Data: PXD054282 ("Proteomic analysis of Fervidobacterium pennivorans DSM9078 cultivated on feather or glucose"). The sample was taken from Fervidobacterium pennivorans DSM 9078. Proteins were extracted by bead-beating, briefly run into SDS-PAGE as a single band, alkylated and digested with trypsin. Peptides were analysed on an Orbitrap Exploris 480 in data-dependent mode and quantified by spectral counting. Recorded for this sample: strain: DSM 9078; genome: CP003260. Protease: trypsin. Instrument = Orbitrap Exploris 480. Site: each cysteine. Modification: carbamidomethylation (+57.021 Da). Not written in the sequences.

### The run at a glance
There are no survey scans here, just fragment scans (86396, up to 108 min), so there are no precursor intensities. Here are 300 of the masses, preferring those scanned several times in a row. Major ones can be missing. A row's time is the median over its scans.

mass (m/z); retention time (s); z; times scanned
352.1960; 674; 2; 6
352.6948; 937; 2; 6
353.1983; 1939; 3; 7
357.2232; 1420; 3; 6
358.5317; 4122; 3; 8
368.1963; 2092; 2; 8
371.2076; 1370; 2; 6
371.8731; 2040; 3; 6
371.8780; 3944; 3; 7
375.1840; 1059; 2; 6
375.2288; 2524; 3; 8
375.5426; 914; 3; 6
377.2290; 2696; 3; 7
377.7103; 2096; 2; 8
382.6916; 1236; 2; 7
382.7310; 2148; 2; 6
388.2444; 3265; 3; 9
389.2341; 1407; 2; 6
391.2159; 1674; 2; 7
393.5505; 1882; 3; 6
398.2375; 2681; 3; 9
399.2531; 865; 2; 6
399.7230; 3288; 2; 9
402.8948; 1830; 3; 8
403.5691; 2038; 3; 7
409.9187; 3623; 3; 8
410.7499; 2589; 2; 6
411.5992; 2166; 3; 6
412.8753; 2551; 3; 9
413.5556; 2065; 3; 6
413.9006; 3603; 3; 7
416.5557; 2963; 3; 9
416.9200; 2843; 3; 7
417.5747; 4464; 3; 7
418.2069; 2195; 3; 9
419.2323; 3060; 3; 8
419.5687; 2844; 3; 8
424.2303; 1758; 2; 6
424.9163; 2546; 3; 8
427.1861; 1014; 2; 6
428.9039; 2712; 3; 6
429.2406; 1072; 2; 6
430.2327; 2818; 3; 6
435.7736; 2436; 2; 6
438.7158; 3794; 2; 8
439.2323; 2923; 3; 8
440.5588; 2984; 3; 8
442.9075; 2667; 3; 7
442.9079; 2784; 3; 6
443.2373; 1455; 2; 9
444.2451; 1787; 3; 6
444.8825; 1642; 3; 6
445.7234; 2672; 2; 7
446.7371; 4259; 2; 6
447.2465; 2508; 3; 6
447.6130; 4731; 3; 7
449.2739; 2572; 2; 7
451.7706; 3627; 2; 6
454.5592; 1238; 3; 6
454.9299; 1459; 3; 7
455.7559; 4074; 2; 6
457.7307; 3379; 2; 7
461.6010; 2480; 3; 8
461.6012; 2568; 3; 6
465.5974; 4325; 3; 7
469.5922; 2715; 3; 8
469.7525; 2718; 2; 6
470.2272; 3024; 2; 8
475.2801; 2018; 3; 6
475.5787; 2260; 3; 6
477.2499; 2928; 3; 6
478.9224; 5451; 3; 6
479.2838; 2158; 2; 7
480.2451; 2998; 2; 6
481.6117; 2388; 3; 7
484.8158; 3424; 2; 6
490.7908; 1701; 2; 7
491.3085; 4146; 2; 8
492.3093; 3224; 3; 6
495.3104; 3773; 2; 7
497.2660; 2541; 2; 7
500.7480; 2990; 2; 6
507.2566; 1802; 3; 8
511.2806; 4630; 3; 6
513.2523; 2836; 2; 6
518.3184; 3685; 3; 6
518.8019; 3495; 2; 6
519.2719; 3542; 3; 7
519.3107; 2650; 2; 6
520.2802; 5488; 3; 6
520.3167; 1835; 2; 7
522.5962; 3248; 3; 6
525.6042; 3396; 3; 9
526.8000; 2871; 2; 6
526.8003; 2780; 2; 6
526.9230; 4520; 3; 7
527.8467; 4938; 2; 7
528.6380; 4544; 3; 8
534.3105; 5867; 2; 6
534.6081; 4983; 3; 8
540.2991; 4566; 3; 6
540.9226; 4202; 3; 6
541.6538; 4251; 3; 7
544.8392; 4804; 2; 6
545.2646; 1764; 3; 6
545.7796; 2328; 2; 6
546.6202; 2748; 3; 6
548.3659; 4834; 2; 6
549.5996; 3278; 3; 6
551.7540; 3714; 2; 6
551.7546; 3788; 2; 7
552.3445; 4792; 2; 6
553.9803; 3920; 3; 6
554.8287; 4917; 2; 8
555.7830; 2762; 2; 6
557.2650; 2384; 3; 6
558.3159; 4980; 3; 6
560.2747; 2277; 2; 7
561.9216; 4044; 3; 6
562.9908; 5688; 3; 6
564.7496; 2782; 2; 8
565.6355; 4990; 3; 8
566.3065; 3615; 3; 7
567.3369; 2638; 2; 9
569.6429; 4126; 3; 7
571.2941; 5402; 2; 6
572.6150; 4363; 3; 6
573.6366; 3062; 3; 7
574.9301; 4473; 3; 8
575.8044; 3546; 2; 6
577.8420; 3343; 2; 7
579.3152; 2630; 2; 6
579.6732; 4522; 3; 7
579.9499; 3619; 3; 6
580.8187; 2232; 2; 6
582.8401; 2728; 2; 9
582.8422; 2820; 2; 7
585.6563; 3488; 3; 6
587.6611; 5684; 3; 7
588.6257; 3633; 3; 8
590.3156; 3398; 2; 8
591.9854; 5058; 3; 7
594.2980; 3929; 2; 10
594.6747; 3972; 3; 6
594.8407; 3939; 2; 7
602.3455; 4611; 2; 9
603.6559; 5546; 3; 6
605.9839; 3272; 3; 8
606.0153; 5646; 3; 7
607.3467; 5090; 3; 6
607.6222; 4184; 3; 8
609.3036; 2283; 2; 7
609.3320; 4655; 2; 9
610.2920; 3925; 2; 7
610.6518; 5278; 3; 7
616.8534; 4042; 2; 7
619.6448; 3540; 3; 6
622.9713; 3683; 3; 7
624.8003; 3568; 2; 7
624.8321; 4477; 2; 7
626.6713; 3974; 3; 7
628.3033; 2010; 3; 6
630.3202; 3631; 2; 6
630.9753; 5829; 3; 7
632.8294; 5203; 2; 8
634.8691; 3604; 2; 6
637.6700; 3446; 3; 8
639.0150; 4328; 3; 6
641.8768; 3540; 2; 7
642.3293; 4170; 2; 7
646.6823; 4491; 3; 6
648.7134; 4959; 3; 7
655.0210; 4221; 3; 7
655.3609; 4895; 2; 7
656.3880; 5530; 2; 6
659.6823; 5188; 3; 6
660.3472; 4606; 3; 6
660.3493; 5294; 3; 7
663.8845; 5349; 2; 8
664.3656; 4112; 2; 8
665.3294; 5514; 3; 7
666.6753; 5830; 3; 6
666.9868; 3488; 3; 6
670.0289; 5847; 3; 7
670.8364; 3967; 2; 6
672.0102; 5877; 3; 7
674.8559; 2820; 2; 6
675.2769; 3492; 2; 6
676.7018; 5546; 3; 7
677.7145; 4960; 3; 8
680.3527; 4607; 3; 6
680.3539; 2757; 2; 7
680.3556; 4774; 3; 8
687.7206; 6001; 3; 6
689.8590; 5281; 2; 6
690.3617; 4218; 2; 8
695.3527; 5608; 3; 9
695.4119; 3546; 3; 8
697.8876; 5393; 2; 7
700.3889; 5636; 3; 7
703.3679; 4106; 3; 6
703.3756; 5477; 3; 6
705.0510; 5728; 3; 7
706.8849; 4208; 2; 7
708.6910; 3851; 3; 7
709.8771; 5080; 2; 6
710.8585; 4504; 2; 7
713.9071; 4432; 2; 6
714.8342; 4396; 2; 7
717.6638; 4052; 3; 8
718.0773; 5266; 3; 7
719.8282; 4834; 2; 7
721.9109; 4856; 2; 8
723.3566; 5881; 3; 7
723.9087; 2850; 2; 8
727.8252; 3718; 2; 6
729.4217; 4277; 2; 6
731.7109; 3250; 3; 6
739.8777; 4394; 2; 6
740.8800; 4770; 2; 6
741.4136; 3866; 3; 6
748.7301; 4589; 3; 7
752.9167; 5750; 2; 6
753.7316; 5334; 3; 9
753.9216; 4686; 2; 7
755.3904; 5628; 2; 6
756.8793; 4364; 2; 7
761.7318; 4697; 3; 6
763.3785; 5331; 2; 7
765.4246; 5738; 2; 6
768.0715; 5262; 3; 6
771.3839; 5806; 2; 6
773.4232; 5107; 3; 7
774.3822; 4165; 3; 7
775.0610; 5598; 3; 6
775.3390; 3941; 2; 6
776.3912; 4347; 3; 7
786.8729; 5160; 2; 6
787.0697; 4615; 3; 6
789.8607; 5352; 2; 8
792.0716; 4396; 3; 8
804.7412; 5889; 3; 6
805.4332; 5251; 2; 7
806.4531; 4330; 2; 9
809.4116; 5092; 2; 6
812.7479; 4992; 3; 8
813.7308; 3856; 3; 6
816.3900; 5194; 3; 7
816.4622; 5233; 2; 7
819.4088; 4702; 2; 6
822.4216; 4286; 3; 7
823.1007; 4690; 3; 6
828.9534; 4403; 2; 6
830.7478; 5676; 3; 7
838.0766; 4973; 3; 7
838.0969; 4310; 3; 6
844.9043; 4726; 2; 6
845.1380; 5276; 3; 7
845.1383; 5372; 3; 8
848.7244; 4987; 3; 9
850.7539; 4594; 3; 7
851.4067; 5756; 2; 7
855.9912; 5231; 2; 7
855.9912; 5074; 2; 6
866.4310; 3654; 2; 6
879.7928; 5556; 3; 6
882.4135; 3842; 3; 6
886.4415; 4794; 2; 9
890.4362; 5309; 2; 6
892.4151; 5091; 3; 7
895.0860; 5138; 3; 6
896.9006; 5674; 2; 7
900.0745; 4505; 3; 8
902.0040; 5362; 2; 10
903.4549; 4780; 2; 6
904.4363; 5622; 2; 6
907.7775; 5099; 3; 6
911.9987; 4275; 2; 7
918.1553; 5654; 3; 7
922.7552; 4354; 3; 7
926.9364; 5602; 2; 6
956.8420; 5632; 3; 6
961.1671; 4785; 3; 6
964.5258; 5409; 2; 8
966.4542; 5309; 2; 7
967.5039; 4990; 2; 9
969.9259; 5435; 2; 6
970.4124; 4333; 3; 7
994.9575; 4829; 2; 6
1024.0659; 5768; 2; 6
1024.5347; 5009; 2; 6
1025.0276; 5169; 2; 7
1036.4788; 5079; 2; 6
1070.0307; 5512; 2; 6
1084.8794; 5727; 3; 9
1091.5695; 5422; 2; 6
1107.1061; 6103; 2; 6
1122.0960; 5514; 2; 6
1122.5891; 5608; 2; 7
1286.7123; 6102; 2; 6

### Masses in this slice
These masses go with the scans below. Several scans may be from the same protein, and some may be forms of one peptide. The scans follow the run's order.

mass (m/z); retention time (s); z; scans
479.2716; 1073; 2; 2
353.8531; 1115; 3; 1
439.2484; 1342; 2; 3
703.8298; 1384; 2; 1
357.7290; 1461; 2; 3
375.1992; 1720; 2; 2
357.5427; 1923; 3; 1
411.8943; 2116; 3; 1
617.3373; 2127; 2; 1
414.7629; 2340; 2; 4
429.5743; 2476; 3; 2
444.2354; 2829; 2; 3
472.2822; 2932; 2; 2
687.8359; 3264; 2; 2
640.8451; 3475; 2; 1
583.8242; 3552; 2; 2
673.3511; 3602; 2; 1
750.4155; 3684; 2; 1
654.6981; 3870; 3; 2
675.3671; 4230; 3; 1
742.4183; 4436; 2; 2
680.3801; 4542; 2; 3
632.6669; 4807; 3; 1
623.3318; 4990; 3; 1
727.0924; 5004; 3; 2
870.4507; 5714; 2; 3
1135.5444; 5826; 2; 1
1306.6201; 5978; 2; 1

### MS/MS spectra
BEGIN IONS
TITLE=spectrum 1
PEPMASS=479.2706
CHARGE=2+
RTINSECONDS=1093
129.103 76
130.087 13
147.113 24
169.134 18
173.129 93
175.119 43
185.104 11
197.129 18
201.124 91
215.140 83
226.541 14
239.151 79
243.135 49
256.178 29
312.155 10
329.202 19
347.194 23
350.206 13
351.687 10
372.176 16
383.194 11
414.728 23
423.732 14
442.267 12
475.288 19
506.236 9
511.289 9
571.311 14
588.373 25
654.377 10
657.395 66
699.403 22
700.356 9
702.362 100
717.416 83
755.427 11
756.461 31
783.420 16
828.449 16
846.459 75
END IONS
Fragment ions: y(1) (175.119) | y(4) (506.236) | y(6) (702.362) | y(6)^2 (351.687) | b(2) (256.178) | b(6) (654.377) | b(7) (783.420) | b(2)-NH3 (239.151) | a(7) (755.427)
Hits: {"VRPVAMER": 0.95}

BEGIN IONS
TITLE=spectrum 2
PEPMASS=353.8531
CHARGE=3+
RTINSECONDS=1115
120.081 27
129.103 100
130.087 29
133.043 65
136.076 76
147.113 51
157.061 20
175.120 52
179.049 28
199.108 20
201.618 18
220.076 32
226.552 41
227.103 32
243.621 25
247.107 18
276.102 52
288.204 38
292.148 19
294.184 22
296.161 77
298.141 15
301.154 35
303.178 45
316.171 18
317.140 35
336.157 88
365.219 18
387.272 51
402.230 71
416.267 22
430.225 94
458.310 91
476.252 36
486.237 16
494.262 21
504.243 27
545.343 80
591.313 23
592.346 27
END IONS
Fragment ions: y(1) (175.120) | y(2) (288.204) | imm. Y (136.076)
Hits: {"KPDHYMLR": 0.80}

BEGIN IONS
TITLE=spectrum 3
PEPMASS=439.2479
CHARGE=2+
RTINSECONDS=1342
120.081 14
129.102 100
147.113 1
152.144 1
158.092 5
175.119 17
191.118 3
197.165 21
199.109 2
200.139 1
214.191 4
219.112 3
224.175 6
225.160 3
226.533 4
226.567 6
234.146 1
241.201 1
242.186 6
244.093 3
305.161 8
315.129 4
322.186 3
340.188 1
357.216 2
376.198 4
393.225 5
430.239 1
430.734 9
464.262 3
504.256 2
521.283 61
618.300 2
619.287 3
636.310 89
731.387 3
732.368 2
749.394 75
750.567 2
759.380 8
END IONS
Fragment ions: y(1) (175.119) | y(2) (322.186) | y(3) (393.225) | y(4) (464.262) | y(5) (521.283) | y(6) (636.310) | y(7) (749.394) | b(2) (242.186) | b(3) (357.216) | y(1)-NH3 (158.092) | y(2)-NH3 (305.161) | y(3)-NH3 (376.198) | y(5)-NH3 (504.256) | y(6)-H2O (618.300) | y(6)-NH3 (619.287) | y(7)-H2O (731.387) | y(7)-NH3 (732.368) | b(2)-H2O (224.175) | b(2)-NH3 (225.160) | b(3)-NH3 (340.188) | b(4)-NH3^2 (199.109) | a(2) (214.191) | prec-H2O^2 (430.239) | prec-NH3^2 (430.734) | internal-AF-CO (191.118) | internal-AF (219.112) | internal-DGA (244.093) | internal-DGAA (315.129) | imm. F (120.081)
Hits: {"KLDGAAFR": 0.99}

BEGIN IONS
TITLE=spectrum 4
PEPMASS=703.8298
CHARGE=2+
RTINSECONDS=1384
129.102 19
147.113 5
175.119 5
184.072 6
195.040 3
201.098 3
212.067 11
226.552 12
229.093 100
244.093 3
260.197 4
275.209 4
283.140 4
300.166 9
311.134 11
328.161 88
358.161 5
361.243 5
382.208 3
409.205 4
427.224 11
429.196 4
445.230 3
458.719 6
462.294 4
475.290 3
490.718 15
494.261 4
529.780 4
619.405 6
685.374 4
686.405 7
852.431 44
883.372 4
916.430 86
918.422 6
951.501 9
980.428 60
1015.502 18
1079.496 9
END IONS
Fragment ions: y(1) (175.119) | y(7) (883.372) | y(8) (980.428) | y(8)^2 (490.718) | y(9) (1079.496) | b(2) (229.093) | b(3) (328.161) | y(8)-CH4SO (916.430) | y(8)-CH4SO^2 (458.719) | y(9)-CH4SO (1015.502) | b(2)-NH3 (212.067) | b(3)-NH3 (311.134) | a(2) (201.098) | a(3) (300.166)
Hits: {"NNVVPNM[+15.9949]NVM[+15.9949]SR": 0.90}

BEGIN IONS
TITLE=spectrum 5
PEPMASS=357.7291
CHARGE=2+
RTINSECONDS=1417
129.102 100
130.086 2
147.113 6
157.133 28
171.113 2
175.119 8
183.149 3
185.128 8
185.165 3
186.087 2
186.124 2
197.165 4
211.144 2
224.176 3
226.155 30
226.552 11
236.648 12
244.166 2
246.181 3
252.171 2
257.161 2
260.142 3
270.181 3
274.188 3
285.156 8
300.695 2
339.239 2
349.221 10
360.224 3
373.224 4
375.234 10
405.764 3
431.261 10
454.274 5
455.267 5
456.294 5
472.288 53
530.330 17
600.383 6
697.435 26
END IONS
Fragment ions: y(1) (147.113) | y(2) (246.181) | y(3) (360.224) | y(4) (431.261) | y(5) (530.330) | b(2) (185.128) | y(1)-H2O (129.102) | y(1)-NH3 (130.086) | a(2) (157.133) | internal-VAN (285.156)
Hits: {"ALVANVK": 0.90}
Probable co-eluting peptide: MKIPKPTVR, 3+, precursor 357.22. Ions: y(1) (175.119) | b(2) (260.142) | y(2) (274.188) | b(3) (373.224) | y(3) (375.234) | y(4) (472.288) | y(5) (600.383) | y(6) (697.435)

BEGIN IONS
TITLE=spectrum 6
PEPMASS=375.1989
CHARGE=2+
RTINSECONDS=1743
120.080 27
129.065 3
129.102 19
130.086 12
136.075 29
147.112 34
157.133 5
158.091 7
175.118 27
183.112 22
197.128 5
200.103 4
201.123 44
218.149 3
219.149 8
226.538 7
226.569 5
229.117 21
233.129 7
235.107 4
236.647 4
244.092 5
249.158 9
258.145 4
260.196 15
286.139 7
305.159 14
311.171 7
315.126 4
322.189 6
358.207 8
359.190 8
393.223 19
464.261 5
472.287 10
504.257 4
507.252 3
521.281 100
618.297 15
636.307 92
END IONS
Compared with scan 3, this peptide measures about 128.10 Da lighter. Shared peaks include that scan's y(1), y(2), y(3), y(4), y(5) and y(6). Moved by the same mass: that scan's b(3) to 229.117 (b(2) here).
Fragment ions: y(1) (175.118) | y(2) (322.189) | y(3) (393.223) | y(4) (464.261) | y(5) (521.281) | y(6) (636.307) | b(2) (229.117) | b(3) (286.139) | y(1)-NH3 (158.091) | y(2)-NH3 (305.159) | y(5)-NH3 (504.257) | y(6)-H2O (618.297) | a(2) (201.123) | a(3) (258.145) | internal-GA (129.065) | internal-GAA (200.103) | internal-DGA (244.092) | imm. F (120.080)
Hits: {"LDGAAFR": 0.99}

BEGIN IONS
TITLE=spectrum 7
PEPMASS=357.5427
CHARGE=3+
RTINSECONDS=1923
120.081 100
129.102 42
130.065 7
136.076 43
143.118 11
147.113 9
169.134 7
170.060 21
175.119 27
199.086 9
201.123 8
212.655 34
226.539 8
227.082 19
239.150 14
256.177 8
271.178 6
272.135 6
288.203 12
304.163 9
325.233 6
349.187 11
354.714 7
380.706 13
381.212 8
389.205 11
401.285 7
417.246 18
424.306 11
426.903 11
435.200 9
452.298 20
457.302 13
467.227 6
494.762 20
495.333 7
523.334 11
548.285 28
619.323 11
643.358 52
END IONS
Against scan 1, this peptide measures about 113.08 Da heavier. Recurring here: scan 1's b(2). Shifted by that mass: scan 1's y(1) to 288.203 (y(2) here), y(4) to 619.323 (y(5) here).
Fragment ions: y(2) (288.203) | y(3) (417.246) | y(4) (548.285) | y(5) (619.323) | b(2) (256.177) | b(4) (452.298) | b(5) (523.334) | y(2)-NH3 (271.178) | b(2)-NH3 (239.150) | b(2)-NH3^2 (120.081) | a(3) (325.233) | a(4) (424.306)
Hits: {"VRPVAMERL": 0.99}

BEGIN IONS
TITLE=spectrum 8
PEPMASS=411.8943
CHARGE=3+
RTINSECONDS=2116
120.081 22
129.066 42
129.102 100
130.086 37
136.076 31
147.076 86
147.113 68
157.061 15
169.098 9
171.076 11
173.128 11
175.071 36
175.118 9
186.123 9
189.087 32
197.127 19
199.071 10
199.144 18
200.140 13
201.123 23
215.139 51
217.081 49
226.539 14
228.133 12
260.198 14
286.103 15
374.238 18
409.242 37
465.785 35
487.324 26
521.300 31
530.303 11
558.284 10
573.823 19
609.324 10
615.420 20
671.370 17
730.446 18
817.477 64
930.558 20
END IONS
Fragment ions: y(1) (147.113) | y(2) (260.198) | y(3) (374.238) | y(4) (487.324) | y(5) (615.420) | y(6) (730.446) | y(7) (817.477) | y(7)^2 (409.242) | y(8) (930.558) | y(8)^2 (465.785) | y(9)^2 (530.303) | y(10)^2 (573.823) | b(2) (175.071) | y(1)-H2O (129.102) | y(1)-NH3 (130.086) | y(9)-H2O^2 (521.300) | b(2)-H2O (157.061) | b(3)-H2O (286.103) | a(2) (147.076) | internal-LS-CO (173.128) | internal-SE-CO (189.087) | internal-SE-H2O (199.071) | internal-LN-CO (200.140) | internal-LS (201.123) | internal-SE (217.081) | internal-LN (228.133)
Hits: {"SSELSDKLNIK": 0.99}

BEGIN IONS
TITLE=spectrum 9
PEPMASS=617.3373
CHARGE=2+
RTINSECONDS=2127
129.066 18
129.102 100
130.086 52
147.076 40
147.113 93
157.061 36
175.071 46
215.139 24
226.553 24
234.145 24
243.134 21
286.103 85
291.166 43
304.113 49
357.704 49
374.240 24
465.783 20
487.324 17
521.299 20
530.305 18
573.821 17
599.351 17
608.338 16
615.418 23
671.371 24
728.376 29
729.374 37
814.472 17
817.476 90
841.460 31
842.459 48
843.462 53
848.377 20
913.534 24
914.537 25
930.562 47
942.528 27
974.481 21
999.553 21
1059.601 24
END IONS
The same neutral mass as scan 8, in a different charge state and at about the same time. The peaks in common include scan 8's y(3), y(4), y(5), y(7), y(8), y(8)^2, y(9)^2 and y(10)^2.
Fragment ions: y(1) (147.113) | y(3) (374.240) | y(4) (487.324) | y(5) (615.418) | y(7) (817.476) | y(8) (930.562) | y(8)^2 (465.783) | y(9) (1059.601) | y(9)^2 (530.305) | y(10)^2 (573.821) | b(2) (175.071) | b(3) (304.113) | b(9) (974.481) | y(1)-H2O (129.102) | y(1)-NH3 (130.086) | y(8)-NH3 (913.534) | y(9)-H2O^2 (521.299) | b(2)-H2O (157.061) | b(3)-H2O (286.103) | a(2) (147.076) | prec-H2O^2 (608.338) | internal-EL-CO (215.139) | internal-EL (243.134) | y(8)-NH3+i (914.537)
Hits: {"SSELSDKLNIK": 0.99}

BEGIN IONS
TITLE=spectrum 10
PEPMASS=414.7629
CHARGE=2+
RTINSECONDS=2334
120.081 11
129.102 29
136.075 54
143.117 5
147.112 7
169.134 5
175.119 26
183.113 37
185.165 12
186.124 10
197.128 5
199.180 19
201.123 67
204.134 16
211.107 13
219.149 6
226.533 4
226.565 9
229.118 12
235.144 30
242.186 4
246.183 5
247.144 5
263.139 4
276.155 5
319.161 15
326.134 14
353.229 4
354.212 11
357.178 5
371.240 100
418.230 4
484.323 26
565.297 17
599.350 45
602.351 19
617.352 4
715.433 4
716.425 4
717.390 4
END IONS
Fragment ions: y(1) (147.112) | y(2) (246.183) | y(5) (602.351) | y(6) (715.433) | y(1)-H2O (129.102) | a(2) (199.180)
Hits: {"IILQDVK": 0.60, "ILINDIK": 0.10}
More than one sequence is compatible with the scan.

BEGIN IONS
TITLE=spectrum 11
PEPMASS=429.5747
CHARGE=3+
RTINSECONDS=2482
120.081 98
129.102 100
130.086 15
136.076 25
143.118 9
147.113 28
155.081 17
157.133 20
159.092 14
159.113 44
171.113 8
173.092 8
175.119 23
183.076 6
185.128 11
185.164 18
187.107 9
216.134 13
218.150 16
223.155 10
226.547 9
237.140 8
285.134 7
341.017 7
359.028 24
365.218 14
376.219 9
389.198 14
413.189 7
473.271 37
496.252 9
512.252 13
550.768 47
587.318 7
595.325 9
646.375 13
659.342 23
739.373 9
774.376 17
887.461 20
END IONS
Fragment ions: y(1) (147.113) | y(2) (218.150) | y(4) (376.219) | y(5) (473.271) | y(5)^2 (237.140) | y(7) (774.376) | y(8) (887.461) | y(11)^2 (587.318) | b(2) (185.128) | y(1)-H2O (129.102) | y(1)-NH3 (130.086) | a(2) (157.133) | internal-LDWP (512.252) | imm. W (159.092)
Hits: {"IASKLDWPGTAK": 0.99}

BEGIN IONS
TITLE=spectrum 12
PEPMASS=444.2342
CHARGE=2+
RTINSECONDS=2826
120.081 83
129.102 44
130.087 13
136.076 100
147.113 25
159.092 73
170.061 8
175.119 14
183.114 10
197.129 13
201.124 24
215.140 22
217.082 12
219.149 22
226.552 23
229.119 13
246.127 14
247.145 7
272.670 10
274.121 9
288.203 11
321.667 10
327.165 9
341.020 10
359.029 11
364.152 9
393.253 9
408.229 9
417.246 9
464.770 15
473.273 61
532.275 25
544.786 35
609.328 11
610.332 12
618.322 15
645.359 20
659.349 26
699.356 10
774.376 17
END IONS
Against scan 11, the neutral mass is about 399.25 Da lighter. Recurring here: that scan's y(1), y(5) and y(7).
Fragment ions: y(1) (147.113) | y(5) (473.273) | y(6) (659.349) | y(7) (774.376) | b(2) (229.119) | y(1)-H2O (129.102) | y(1)-NH3 (130.087) | y(6)-NH3^2 (321.667) | a(2) (201.124) | internal-PGTA (327.165) | imm. W (159.092)
Hits: {"LDWPGTAK": 0.98}

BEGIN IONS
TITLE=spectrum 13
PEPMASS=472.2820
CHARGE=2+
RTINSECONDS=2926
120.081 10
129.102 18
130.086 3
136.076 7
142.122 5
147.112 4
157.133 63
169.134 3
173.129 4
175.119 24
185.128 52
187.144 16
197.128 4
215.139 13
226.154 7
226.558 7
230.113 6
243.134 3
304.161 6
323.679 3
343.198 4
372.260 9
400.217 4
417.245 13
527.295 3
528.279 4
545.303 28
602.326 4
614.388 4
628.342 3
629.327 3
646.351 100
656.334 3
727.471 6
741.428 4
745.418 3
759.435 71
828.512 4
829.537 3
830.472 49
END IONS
Fragment ions: y(1) (175.119) | y(2) (304.161) | y(3) (417.245) | y(4) (545.303) | y(5) (646.351) | y(5)^2 (323.679) | y(6) (759.435) | y(7) (830.472) | b(2) (185.128) | y(3)-NH3 (400.217) | y(4)-H2O (527.295) | y(4)-NH3 (528.279) | y(5)-H2O (628.342) | y(5)-NH3 (629.327) | y(6)-H2O (741.428) | a(2) (157.133) | internal-IT-CO (187.144) | internal-IT-H2O (197.128) | internal-IT (215.139) | internal-TQ (230.113) | internal-LE (243.134) | internal-ITQ (343.198)
Hits: {"LAITQLER": 0.99}

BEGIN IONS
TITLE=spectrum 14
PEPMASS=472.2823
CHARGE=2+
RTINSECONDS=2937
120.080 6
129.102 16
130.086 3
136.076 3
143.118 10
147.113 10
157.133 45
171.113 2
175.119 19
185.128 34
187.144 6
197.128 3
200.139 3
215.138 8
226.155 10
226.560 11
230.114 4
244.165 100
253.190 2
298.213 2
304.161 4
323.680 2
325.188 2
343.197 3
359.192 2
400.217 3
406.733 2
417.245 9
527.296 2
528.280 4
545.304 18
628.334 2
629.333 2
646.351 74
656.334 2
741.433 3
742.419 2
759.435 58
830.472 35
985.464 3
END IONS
The same precursor as scan 13 and at about the same time. Recurring here: that scan's y(1), y(2), y(3), y(4), y(5), y(5)^2, y(6) and y(7).
Fragment ions: y(1) (175.119) | y(2) (304.161) | y(3) (417.245) | y(4) (545.304) | y(5) (646.351) | y(5)^2 (323.680) | y(6) (759.435) | y(7) (830.472) | b(2) (185.128) | b(3) (298.213) | y(3)-NH3 (400.217) | y(4)-H2O (527.296) | y(4)-NH3 (528.280) | y(7)-H2O^2 (406.733) | a(2) (157.133) | internal-IT-CO (187.144) | internal-IT-H2O (197.128) | internal-IT (215.138) | internal-TQ (230.114) | internal-ITQ-H2O (325.188) | internal-ITQ (343.197)
Hits: {"LAITQLER": 0.99}

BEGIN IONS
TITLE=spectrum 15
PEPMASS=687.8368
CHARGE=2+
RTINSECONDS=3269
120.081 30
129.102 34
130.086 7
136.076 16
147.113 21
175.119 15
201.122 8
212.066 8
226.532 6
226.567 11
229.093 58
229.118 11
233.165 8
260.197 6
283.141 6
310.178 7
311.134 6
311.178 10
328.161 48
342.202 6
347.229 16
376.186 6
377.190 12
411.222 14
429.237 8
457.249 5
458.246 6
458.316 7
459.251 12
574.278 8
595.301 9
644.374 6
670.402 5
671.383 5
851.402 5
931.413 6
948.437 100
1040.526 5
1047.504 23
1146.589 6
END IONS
Against scan 4, this peptide measures about 31.99 Da lighter. Shared peaks include scan 4's b(2), b(3) and y(1). Moved by the same mass: scan 4's y(8) to 948.437, y(9) to 1047.504.
Fragment ions: y(1) (175.119) | y(8) (948.437) | y(9) (1047.504) | y(10) (1146.589) | b(2) (229.093) | b(3) (328.161) | y(8)-NH3 (931.413) | b(2)-NH3 (212.066) | b(3)-NH3 (311.134)
Hits: {"NNVVPNMNVMSR": 0.90}

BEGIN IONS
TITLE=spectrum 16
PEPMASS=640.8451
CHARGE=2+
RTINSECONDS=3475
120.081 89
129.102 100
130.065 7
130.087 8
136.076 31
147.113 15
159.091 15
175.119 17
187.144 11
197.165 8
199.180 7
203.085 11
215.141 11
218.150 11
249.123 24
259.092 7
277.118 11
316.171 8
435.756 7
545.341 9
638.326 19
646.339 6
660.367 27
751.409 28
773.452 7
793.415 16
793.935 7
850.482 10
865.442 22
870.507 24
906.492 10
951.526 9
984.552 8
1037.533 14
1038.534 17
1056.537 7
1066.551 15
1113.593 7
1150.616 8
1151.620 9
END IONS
Fragment ions: y(5) (638.326) | y(6) (751.409) | y(7) (850.482) | y(8) (951.526) | y(9) (1066.551) | b(2) (215.141) | a(2) (187.144) | imm. Y (136.076)
Hits: {"LTDTVLSVYRN": 0.99}

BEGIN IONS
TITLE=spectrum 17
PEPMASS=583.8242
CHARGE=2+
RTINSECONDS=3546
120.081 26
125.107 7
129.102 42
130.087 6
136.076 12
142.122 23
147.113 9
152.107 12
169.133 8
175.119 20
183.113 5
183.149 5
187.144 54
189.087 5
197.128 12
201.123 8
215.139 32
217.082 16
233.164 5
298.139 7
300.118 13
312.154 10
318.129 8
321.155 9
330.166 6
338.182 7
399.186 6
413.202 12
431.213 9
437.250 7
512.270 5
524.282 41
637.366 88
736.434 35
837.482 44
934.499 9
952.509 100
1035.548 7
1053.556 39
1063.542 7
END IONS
Against scan 16, this peptide measures about 114.04 Da lighter. Recurring here: scan 16's b(2). Shifted by that mass: that scan's y(5) to 524.282 (y(4) here), y(6) to 637.366 (y(5) here), y(7) to 736.434 (y(6) here), y(8) to 837.482 (y(7) here), y(9) to 952.509 (y(8) here).
Fragment ions: y(1) (175.119) | y(2) (338.182) | y(3) (437.250) | y(4) (524.282) | y(5) (637.366) | y(6) (736.434) | y(7) (837.482) | y(8) (952.509) | y(9) (1053.556) | b(2) (215.139) | b(3) (330.166) | b(4) (431.213) | y(2)-NH3 (321.155) | y(8)-H2O (934.499) | y(9)-H2O (1035.548) | b(2)-H2O (197.128) | b(3)-H2O (312.154) | b(4)-H2O (413.202) | b(5)-H2O (512.270) | a(2) (187.144) | internal-TV-H2O (183.113) | internal-TD-CO (189.087) | internal-TV (201.123) | internal-TD (217.082) | internal-TDT-H2O (300.118) | internal-TDT (318.129) | imm. Y (136.076)
Hits: {"LTDTVLSVYR": 0.99}

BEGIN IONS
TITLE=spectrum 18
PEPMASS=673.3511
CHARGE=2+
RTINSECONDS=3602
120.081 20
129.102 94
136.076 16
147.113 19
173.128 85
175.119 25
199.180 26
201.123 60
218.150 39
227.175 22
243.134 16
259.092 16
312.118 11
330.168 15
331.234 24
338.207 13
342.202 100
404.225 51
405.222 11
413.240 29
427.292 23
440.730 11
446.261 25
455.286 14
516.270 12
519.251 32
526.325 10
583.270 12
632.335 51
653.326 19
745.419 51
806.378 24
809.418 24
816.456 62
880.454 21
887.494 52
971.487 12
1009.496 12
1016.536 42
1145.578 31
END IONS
Fragment ions: y(1) (175.119) | y(4) (404.225) | y(5) (519.251) | y(6) (632.335) | y(7) (745.419) | y(8) (816.456) | y(9) (887.494) | y(10) (1016.536) | y(11) (1145.578) | b(2) (201.123) | b(3) (330.168) | b(6)-H2O (583.270) | a(2) (173.128) | internal-LI-CO (199.180) | internal-LI (227.175) | internal-LE (243.134) | internal-EE (259.092) | internal-LID (342.202) | internal-ALID (413.240)
Hits: {"SLEEAALIDGATR": 0.99}

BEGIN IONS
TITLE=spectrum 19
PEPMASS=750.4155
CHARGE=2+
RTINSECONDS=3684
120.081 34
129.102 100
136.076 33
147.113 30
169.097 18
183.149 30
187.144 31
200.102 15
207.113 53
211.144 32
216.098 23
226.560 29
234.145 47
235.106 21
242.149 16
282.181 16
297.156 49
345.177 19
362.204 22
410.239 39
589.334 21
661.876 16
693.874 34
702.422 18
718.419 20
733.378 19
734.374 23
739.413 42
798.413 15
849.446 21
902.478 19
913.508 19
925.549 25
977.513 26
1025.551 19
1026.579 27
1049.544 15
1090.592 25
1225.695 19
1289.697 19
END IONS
Fragment ions: y(1) (147.113) | y(2) (234.145) | y(3) (362.204) | y(5) (589.334) | y(7) (849.446) | y(8) (977.513) | y(9) (1090.592) | y(11) (1289.697) | y(12)^2 (693.874) | b(2) (211.144) | b(3) (282.181) | b(4) (410.239) | b(7) (798.413) | b(9) (1025.551) | y(1)-H2O (129.102) | y(3)-NH3 (345.177) | y(8)-CH4SO (913.508) | y(11)-CH4SO (1225.695) | y(12)-CH4SO^2 (661.876) | a(2) (183.149) | prec-CH4SO^2 (718.419) | internal-PAQ (297.156)
Hits: {"LPAQLQM[+15.9949]LNIQSK": 0.99}

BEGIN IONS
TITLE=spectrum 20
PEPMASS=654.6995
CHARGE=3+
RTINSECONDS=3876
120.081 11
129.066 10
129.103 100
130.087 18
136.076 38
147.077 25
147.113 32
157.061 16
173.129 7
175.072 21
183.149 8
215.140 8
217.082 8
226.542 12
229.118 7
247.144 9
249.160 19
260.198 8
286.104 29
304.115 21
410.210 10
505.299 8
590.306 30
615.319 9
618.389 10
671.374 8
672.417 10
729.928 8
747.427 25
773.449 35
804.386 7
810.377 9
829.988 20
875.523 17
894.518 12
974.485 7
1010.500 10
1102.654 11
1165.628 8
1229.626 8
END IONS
Against scan 8, this peptide measures about 728.42 Da heavier. Recurring here: that scan's b(2), y(1) and y(2). Moved by the same mass, divided by the ion's charge: scan 8's y(3) to 1102.654 (y(10) here), y(7)^2 to 773.449 (y(14)^2 here), y(8)^2 to 829.988 (y(15)^2 here), y(9)^2 to 894.518 (y(16)^2 here).
Fragment ions: y(1) (147.113) | y(2) (260.198) | y(5) (505.299) | y(6) (618.389) | y(7) (747.427) | y(8) (875.523) | y(10) (1102.654) | y(12)^2 (672.417) | y(13)^2 (729.928) | y(14)^2 (773.449) | y(15)^2 (829.988) | y(16)^2 (894.518) | b(2) (175.072) | b(3) (304.115) | b(9) (974.485) | y(1)-H2O (129.103) | y(1)-NH3 (130.087) | b(2)-H2O (157.061) | b(3)-H2O (286.104) | a(2) (147.077) | internal-SE (217.082)
Hits: {"SSELSDKLNIKELSASLK": 0.99}

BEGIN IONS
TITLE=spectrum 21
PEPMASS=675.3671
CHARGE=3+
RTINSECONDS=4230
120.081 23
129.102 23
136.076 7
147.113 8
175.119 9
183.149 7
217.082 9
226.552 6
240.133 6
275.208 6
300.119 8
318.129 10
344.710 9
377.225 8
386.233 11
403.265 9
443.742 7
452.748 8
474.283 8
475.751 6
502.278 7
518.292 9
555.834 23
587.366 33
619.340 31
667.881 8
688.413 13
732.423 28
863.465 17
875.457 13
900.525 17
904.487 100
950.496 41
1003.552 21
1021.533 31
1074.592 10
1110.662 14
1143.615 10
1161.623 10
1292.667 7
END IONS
Fragment ions: y(1) (147.113) | y(2) (275.208) | y(3) (403.265) | y(4) (518.292) | y(5) (619.340) | y(6) (732.423) | y(7) (863.465) | y(8) (950.496) | y(8)^2 (475.751) | y(9) (1021.533) | b(4) (474.283) | b(5) (587.366) | b(6) (688.413) | b(6)^2 (344.710) | b(8) (904.487) | b(8)^2 (452.748) | b(9) (1003.552) | b(9)^2 (502.278) | b(10) (1074.592) | b(11) (1161.623) | b(12) (1292.667) | y(1)-H2O (129.102) | b(8)-H2O^2 (443.742) | b(11)-H2O (1143.615) | internal-TD (217.082) | internal-TTD-H2O (300.119) | internal-TTD (318.129) | imm. F (120.081)
Hits: {"RIFGITTDVASMITDQKK": 0.99}

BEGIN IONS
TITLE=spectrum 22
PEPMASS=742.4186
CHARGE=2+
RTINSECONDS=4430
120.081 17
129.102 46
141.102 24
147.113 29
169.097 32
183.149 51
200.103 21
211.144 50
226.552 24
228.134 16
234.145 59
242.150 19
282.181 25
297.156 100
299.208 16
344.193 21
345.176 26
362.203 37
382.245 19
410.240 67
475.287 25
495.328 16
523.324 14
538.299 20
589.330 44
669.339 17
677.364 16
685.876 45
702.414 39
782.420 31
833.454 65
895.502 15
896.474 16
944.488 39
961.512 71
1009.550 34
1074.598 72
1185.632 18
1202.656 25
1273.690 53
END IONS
Against scan 19, this peptide measures about 15.99 Da lighter. Recurring here: that scan's b(2), b(3), b(4), y(1), y(2), y(3) and y(5). Moved by the same mass: scan 19's b(7) to 782.420, b(9) to 1009.550, y(7) to 833.454, y(8) to 961.512, y(9) to 1074.598.
Fragment ions: y(1) (147.113) | y(2) (234.145) | y(3) (362.203) | y(4) (475.287) | y(5) (589.330) | y(6) (702.414) | y(7) (833.454) | y(8) (961.512) | y(9) (1074.598) | y(10) (1202.656) | y(11) (1273.690) | y(12)^2 (685.876) | b(2) (211.144) | b(3) (282.181) | b(4) (410.240) | b(5) (523.324) | b(7) (782.420) | b(8) (895.502) | b(9) (1009.550) | y(1)-H2O (129.102) | y(3)-H2O (344.193) | y(3)-NH3 (345.176) | y(8)-NH3 (944.488) | y(10)-NH3 (1185.632) | y(12)-NH3^2 (677.364) | a(2) (183.149) | a(4) (382.245) | a(5) (495.328) | internal-PA-CO (141.102) | internal-PA (169.097) | internal-AQ (200.103) | internal-LN (228.134) | internal-QL (242.150) | internal-PAQ (297.156) | internal-PAQLQ (538.299) | internal-PAQLQM (669.339)
Hits: {"LPAQLQMLNIQSK": 0.99}

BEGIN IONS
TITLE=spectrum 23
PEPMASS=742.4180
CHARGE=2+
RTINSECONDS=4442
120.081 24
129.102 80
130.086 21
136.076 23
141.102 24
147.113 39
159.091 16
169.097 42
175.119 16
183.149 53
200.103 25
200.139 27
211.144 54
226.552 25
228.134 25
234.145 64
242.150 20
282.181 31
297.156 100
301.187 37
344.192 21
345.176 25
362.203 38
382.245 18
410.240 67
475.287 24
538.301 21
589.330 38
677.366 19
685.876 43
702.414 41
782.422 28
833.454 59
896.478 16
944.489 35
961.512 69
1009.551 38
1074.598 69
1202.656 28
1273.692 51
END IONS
The same precursor as scan 22 and at about the same time. The peaks in common include scan 22's y(5), y(6), y(7), y(8), y(9), y(10), y(11) and y(12)^2.
Fragment ions: y(1) (147.113) | y(2) (234.145) | y(3) (362.203) | y(4) (475.287) | y(5) (589.330) | y(6) (702.414) | y(7) (833.454) | y(8) (961.512) | y(9) (1074.598) | y(10) (1202.656) | y(11) (1273.692) | y(12)^2 (685.876) | b(2) (211.144) | b(3) (282.181) | b(4) (410.240) | b(7) (782.422) | b(9) (1009.551) | y(1)-H2O (129.102) | y(1)-NH3 (130.086) | y(3)-H2O (344.192) | y(3)-NH3 (345.176) | y(8)-NH3 (944.489) | y(12)-NH3^2 (677.366) | a(2) (183.149) | a(4) (382.245) | internal-PA-CO (141.102) | internal-PA (169.097) | internal-AQ (200.103) | internal-LN-CO (200.139) | internal-LN (228.134) | internal-QL (242.150) | internal-PAQ (297.156) | internal-PAQLQ (538.301)
Hits: {"LPAQLQMLNIQSK": 0.99}

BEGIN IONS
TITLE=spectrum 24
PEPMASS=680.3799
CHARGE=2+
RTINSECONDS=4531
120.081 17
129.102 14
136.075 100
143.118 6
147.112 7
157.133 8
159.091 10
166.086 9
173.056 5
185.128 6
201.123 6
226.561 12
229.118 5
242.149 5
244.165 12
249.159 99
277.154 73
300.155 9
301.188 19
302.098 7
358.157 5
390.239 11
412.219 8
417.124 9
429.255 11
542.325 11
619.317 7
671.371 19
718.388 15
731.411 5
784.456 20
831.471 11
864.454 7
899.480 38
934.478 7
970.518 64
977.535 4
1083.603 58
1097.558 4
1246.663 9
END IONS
Fragment ions: y(1) (147.112) | y(2) (244.165) | y(3) (301.188) | y(5) (542.325) | y(6) (671.371) | y(7) (784.456) | y(8) (899.480) | y(9) (970.518) | y(10) (1083.603) | y(11) (1246.663) | b(2) (277.154) | b(3) (390.239) | y(1)-H2O (129.102) | y(4)-NH3 (412.219) | a(2) (249.159) | internal-LA-CO (157.133) | internal-LA (185.128) | internal-DI-CO (201.123) | internal-DI (229.118) | internal-IQ (242.149) | internal-LAD (300.155) | internal-DIE (358.157) | imm. Y (136.075)
Hits: {"IYLADIEIQGPK": 0.99}
Probable co-eluting peptide: DGEDLIVNFNPK, 2+, precursor 680.84. Ions: b(2) (173.056) | b(3) (302.098) | b(4) (417.124) | y(5) (619.317) | y(6) (718.388) | y(7) (831.471)

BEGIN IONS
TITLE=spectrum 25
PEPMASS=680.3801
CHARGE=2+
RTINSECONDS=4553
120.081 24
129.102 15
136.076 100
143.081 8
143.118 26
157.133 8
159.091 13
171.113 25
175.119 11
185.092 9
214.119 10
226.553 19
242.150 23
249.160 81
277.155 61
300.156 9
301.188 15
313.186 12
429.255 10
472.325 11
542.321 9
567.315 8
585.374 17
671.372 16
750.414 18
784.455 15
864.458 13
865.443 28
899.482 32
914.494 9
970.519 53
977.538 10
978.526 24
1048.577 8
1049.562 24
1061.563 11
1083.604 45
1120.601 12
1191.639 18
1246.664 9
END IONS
Same precursor as scan 24 and at about the same time. The peaks in common include that scan's b(2), y(3), y(6), y(7), y(8), y(9), y(10) and y(11).
Fragment ions: y(3) (301.188) | y(6) (671.372) | y(7) (784.455) | y(8) (899.482) | y(9) (970.519) | y(10) (1083.604) | y(11) (1246.664) | b(2) (277.155) | y(1)-H2O (129.102) | a(2) (249.160) | internal-IQ (242.150) | internal-LAD (300.156) | imm. Y (136.076)
Hits: {"IYLADIEIQGPK": 0.99}

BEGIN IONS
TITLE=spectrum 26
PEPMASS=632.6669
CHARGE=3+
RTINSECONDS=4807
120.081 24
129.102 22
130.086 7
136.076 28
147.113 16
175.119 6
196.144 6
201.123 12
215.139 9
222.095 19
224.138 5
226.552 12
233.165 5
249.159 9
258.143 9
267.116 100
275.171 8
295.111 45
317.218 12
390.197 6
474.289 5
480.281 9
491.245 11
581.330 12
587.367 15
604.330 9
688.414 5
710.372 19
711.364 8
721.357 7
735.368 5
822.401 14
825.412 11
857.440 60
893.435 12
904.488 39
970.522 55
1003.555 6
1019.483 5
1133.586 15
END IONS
Relative to scan 21, the neutral mass is about 128.10 Da lighter. Recurring here: scan 21's b(5), b(6), b(8), b(9) and y(1). Shifted by that mass: that scan's y(3) to 275.171 (y(2) here), y(4) to 390.197 (y(3) here), y(5) to 491.245 (y(4) here), y(6) to 604.330 (y(5) here), y(7) to 735.368 (y(6) here).
Fragment ions: y(1) (147.113) | y(2) (275.171) | y(3) (390.197) | y(4) (491.245) | y(5) (604.330) | y(6) (735.368) | y(7) (822.401) | y(8) (893.435) | b(5) (587.367) | b(6) (688.414) | b(8) (904.488) | b(9) (1003.555) | y(1)-H2O (129.102) | y(1)-NH3 (130.086) | y(2)-NH3 (258.143) | imm. F (120.081)
Hits: {"RIFGITTDVASMITDQK": 0.99}
Probable co-eluting peptide: MYIFETYGLK, 2+, precursor 632.82. Ions: b(2) (295.111) | y(3) (317.218) | y(4) (480.281) | y(5) (581.330) | y(6) (710.372) | y(7) (857.440) | y(8) (970.522) | y(9) (1133.586)

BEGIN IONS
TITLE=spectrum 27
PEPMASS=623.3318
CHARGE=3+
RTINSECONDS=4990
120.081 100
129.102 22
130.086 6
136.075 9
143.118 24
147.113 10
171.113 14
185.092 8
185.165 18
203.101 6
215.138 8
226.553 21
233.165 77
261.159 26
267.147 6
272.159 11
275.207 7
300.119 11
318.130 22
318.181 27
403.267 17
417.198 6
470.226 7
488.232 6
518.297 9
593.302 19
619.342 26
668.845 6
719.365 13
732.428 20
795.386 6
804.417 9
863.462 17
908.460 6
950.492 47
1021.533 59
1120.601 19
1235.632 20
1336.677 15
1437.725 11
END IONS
Compared with scan 21, the neutral mass is about 156.11 Da lighter. The peaks in common include that scan's y(2), y(3), y(4), y(5), y(6), y(7), y(8) and y(9). Moved by the same mass: scan 21's b(4) to 318.181 (b(3) here).
Fragment ions: y(1) (147.113) | y(2) (275.207) | y(3) (403.267) | y(4) (518.297) | y(5) (619.342) | y(6) (732.428) | y(7) (863.462) | y(8) (950.492) | y(9) (1021.533) | y(10) (1120.601) | y(11) (1235.632) | y(12) (1336.677) | y(12)^2 (668.845) | y(13) (1437.725) | y(13)^2 (719.365) | y(15)^2 (804.417) | b(2) (261.159) | b(3) (318.181) | y(1)-H2O (129.102) | y(1)-NH3 (130.086) | a(2) (233.165) | internal-GI-CO (143.118) | internal-GI (171.113) | internal-TT-H2O (185.092) | internal-TT (203.101) | internal-IT (215.138) | internal-GIT (272.159) | internal-TTD-H2O (300.119) | internal-TTD (318.130) | internal-TTDV (417.198) | imm. F (120.081)
Hits: {"IFGITTDVASMITDQKK": 0.99}

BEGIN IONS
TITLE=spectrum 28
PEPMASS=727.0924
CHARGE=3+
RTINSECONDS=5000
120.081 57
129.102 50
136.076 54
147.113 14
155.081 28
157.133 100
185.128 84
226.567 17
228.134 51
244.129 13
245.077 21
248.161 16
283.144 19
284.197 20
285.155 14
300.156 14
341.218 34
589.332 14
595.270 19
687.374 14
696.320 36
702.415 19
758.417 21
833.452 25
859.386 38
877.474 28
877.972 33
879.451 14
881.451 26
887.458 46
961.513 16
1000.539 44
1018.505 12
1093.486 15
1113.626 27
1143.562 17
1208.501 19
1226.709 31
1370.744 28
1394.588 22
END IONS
Compared with scan 22, this peptide measures about 695.43 Da heavier. The peaks in common include scan 22's y(1), y(5), y(6), y(7) and y(8).
Fragment ions: y(1) (147.113) | y(5) (589.332) | y(6) (702.415) | y(7) (833.452) | y(8) (961.513) | y(12) (1370.744) | b(2) (185.128) | b(3) (284.197) | y(1)-H2O (129.102) | a(2) (157.133) | internal-VAN (285.155)
Hits: {"ALVANVKLPAQLQMLNIQSK": 0.90}
Probable co-eluting peptide: VQLLIEAAVENVR, 2+, precursor 727.42. Ions: b(2) (228.134) | b(3) (341.218) | y(6) (687.374) | y(7) (758.417) | y(8) (887.458) | y(9) (1000.539) | y(10) (1113.626) | y(11) (1226.709)

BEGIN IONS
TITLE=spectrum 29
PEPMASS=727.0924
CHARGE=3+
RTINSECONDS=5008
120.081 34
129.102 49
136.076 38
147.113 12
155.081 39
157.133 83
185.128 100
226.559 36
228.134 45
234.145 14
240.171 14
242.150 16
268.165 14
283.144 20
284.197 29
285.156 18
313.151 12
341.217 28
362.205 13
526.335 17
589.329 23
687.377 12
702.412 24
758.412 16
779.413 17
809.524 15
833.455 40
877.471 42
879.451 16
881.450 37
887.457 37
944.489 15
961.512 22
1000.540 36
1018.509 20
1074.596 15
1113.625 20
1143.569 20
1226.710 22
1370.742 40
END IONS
The same precursor as scan 28 and at about the same time. Recurring here: scan 28's b(2), b(3), y(1), y(5), y(6), y(7), y(8) and y(12).
Fragment ions: y(1) (147.113) | y(2) (234.145) | y(3) (362.205) | y(5) (589.329) | y(6) (702.412) | y(7) (833.455) | y(8) (961.512) | y(9) (1074.596) | y(12) (1370.742) | b(2) (185.128) | b(3) (284.197) | b(8) (809.524) | y(1)-H2O (129.102) | y(8)-NH3 (944.489) | a(2) (157.133) | internal-VAN (285.156)
Hits: {"ALVANVKLPAQLQMLNIQSK": 0.99}
Probable co-eluting peptide: VQLLIEAAVENVR, 2+, precursor 727.42. Ions: b(2) (228.134) | b(3) (341.217) | y(6) (687.377) | y(7) (758.412) | y(8) (887.457) | y(9) (1000.540) | y(10) (1113.625) | y(11) (1226.710)

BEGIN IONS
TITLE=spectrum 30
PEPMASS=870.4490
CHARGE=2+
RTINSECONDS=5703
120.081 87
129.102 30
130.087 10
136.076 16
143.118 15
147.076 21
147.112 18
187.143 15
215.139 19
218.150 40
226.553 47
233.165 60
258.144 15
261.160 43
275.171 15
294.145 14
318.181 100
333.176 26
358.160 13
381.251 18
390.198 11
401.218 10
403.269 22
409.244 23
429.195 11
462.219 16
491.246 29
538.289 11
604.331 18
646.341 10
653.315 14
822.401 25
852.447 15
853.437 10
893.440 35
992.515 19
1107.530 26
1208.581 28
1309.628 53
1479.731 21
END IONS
Relative to scan 27, the neutral mass is about 128.09 Da lighter. Recurring here: scan 27's b(2), b(3) and y(1). Moved by the same mass: scan 27's y(3) to 275.171 (y(2) here), y(4) to 390.198 (y(3) here), y(5) to 491.246 (y(4) here), y(6) to 604.331 (y(5) here), y(8) to 822.401 (y(7) here).
Fragment ions: y(1) (147.112) | y(2) (275.171) | y(3) (390.198) | y(4) (491.246) | y(5) (604.331) | y(7) (822.401) | y(8) (893.440) | y(9) (992.515) | y(10) (1107.530) | y(11) (1208.581) | y(12) (1309.628) | y(14) (1479.731) | b(2) (261.160) | b(3) (318.181) | y(1)-H2O (129.102) | y(1)-NH3 (130.087) | y(2)-NH3 (258.144) | a(2) (233.165) | internal-IT-CO (187.143) | internal-IT (215.139) | imm. F (120.081)
Hits: {"IFGITTDVASMITDQK": 0.99}

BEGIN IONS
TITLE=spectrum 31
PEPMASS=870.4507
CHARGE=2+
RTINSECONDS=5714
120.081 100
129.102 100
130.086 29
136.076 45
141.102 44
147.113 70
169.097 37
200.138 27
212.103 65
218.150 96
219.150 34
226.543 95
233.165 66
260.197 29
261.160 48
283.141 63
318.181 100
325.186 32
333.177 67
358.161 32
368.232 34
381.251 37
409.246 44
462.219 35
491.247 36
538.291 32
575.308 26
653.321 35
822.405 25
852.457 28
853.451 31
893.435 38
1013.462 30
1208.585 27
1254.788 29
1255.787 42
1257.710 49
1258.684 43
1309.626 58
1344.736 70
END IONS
Same precursor as scan 30 and at about the same time. Shared peaks include that scan's b(2), b(3), y(1), y(4), y(7), y(8), y(11) and y(12).
Fragment ions: y(1) (147.113) | y(4) (491.247) | y(7) (822.405) | y(8) (893.435) | y(11) (1208.585) | y(12) (1309.626) | b(2) (261.160) | b(3) (318.181) | y(1)-H2O (129.102) | y(1)-NH3 (130.086) | a(2) (233.165) | imm. F (120.081)
Hits: {"IFGITTDVASMITDQK": 0.99}

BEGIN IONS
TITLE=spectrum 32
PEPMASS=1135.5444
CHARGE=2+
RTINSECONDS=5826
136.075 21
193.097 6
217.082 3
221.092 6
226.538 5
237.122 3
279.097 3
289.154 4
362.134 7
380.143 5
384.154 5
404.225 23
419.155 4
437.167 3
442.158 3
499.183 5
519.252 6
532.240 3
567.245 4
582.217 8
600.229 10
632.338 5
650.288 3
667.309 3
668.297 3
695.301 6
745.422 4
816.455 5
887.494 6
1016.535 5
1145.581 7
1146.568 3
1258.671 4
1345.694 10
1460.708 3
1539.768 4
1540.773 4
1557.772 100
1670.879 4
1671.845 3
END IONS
Relative to scan 18, this peptide measures about 924.39 Da heavier. Shared peaks include that scan's y(4), y(5), y(6), y(7), y(8), y(9), y(10) and y(11).
Fragment ions: y(4) (404.225) | y(5) (519.252) | y(6) (632.338) | y(7) (745.422) | y(8) (816.455) | y(9) (887.494) | y(10) (1016.535) | y(11) (1145.581) | y(12) (1258.671) | y(13) (1345.694) | y(14) (1460.708) | y(15) (1557.772) | y(16) (1670.879) | b(2) (221.092) | b(3) (384.154) | b(4) (499.183) | b(5) (600.229) | y(15)-H2O (1539.768) | b(5)-H2O (582.217) | b(6)-H2O (695.301) | a(2) (193.097) | internal-DT (217.082) | internal-YD (279.097) | internal-YDT-H2O (362.134) | internal-YDT (380.143) | internal-YYD (442.158) | imm. Y (136.075) | y(15)-H2O+i (1540.773)
Hits: {"GYYDTIPDSLEEAALIDGATR": 0.99}

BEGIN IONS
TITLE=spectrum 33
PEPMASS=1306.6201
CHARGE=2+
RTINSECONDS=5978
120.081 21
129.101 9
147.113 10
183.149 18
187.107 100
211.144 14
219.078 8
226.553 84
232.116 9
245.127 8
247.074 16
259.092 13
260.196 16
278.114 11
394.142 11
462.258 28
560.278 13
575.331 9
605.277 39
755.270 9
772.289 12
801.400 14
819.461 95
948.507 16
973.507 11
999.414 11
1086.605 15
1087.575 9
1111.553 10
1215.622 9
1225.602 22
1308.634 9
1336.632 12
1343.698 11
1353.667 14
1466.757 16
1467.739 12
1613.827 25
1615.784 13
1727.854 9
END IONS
Fragment ions: y(1) (147.113) | y(2) (260.196) | y(4) (462.258) | y(5) (575.331) | y(7) (819.461) | y(8) (948.507) | y(9) (1111.553) | y(10) (1225.602) | y(11) (1353.667) | y(12) (1466.757) | y(13) (1613.827) | b(2) (247.074) | b(3) (394.142) | b(6) (772.289) | b(8) (999.414) | y(1)-H2O (129.101) | y(11)-NH3 (1336.632) | b(6)-NH3 (755.270) | a(2) (219.078) | internal-PF (245.127) | internal-NY (278.114) | imm. F (120.081)
Hits: {"DMFTNYNIFLQNYEPFISDLK": 0.99}

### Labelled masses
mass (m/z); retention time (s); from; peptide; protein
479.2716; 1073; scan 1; VRPVAMER; ABC-type maltose transport systems, permease component (H9UC49)
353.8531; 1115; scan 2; KPDHYMLR (uncertain); ABC-type maltose transport systems, permease component (H9UC49), if the peptide is right
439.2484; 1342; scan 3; KLDGAAFR; ABC-type maltose transport systems, permease component (H9UC49)
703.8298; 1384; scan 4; NNVVPNM[+15.9949]NVM[+15.9949]SR; ABC-type maltose transport systems, permease component (H9UC49)
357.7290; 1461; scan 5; ALVANVK; ABC-type maltose transport systems, permease component (H9UC49)
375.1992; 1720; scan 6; LDGAAFR; ABC-type maltose transport systems, permease component (H9UC49)
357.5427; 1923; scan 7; VRPVAMERL; ABC-type maltose transport systems, permease component (H9UC49)
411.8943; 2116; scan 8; SSELSDKLNIK; ABC-type maltose transport systems, permease component (H9UC49)
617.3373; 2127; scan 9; SSELSDKLNIK; ABC-type maltose transport systems, permease component (H9UC49)
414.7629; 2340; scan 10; IILQDVK (uncertain); ABC-type maltose transport systems, permease component (H9UC49), if the peptide is right
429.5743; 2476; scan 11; IASKLDWPGTAK; ABC-type maltose transport systems, permease component (H9UC49)
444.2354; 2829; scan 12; LDWPGTAK; ABC-type maltose transport systems, permease component (H9UC49)
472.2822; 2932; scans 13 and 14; LAITQLER; ABC-type maltose transport systems, permease component (H9UC49)
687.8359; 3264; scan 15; NNVVPNMNVMSR; ABC-type maltose transport systems, permease component (H9UC49)
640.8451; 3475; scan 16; LTDTVLSVYRN; ABC-type maltose transport systems, permease component (H9UC49)
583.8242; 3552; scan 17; LTDTVLSVYR; ABC-type maltose transport systems, permease component (H9UC49)
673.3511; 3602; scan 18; SLEEAALIDGATR; ABC-type maltose transport systems, permease component (H9UC49)
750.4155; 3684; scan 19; LPAQLQM[+15.9949]LNIQSK; ABC-type maltose transport systems, permease component (H9UC49)
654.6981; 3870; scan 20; SSELSDKLNIKELSASLK; ABC-type maltose transport systems, permease component (H9UC49)
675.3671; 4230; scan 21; RIFGITTDVASMITDQKK; ABC-type maltose transport systems, permease component (H9UC49)
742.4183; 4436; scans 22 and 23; LPAQLQMLNIQSK; ABC-type maltose transport systems, permease component (H9UC49)
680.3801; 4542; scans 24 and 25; IYLADIEIQGPK; ABC-type maltose transport systems, permease component (H9UC49)
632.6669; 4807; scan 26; RIFGITTDVASMITDQK; ABC-type maltose transport systems, permease component (H9UC49)
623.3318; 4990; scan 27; IFGITTDVASMITDQKK; ABC-type maltose transport systems, permease component (H9UC49)
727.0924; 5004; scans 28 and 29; ALVANVKLPAQLQMLNIQSK; ABC-type maltose transport systems, permease component (H9UC49)
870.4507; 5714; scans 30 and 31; IFGITTDVASMITDQK; ABC-type maltose transport systems, permease component (H9UC49)
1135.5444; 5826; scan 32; GYYDTIPDSLEEAALIDGATR; ABC-type maltose transport systems, permease component (H9UC49)
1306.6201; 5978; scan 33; DMFTNYNIFLQNYEPFISDLK; ABC-type maltose transport systems, permease component (H9UC49)

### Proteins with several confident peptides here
- Scans 1, 3, 4, 5, 6, 7, 8, 9, 11, 12, 13, 14, 15, 16, 17, 18, 19, 20, 21, 22, 23, 24, 25, 26, 27, 28, 29, 30, 31, 32 and 33: 23 peptides of ABC-type maltose transport systems, permease component (Ferpe_0982, H9UC49). These scans cover residues 409-416, 419-456, 463-507, 518-547, 549-574 and 685-705 of its 803 residues. Scans 2 and 10 may belong here too.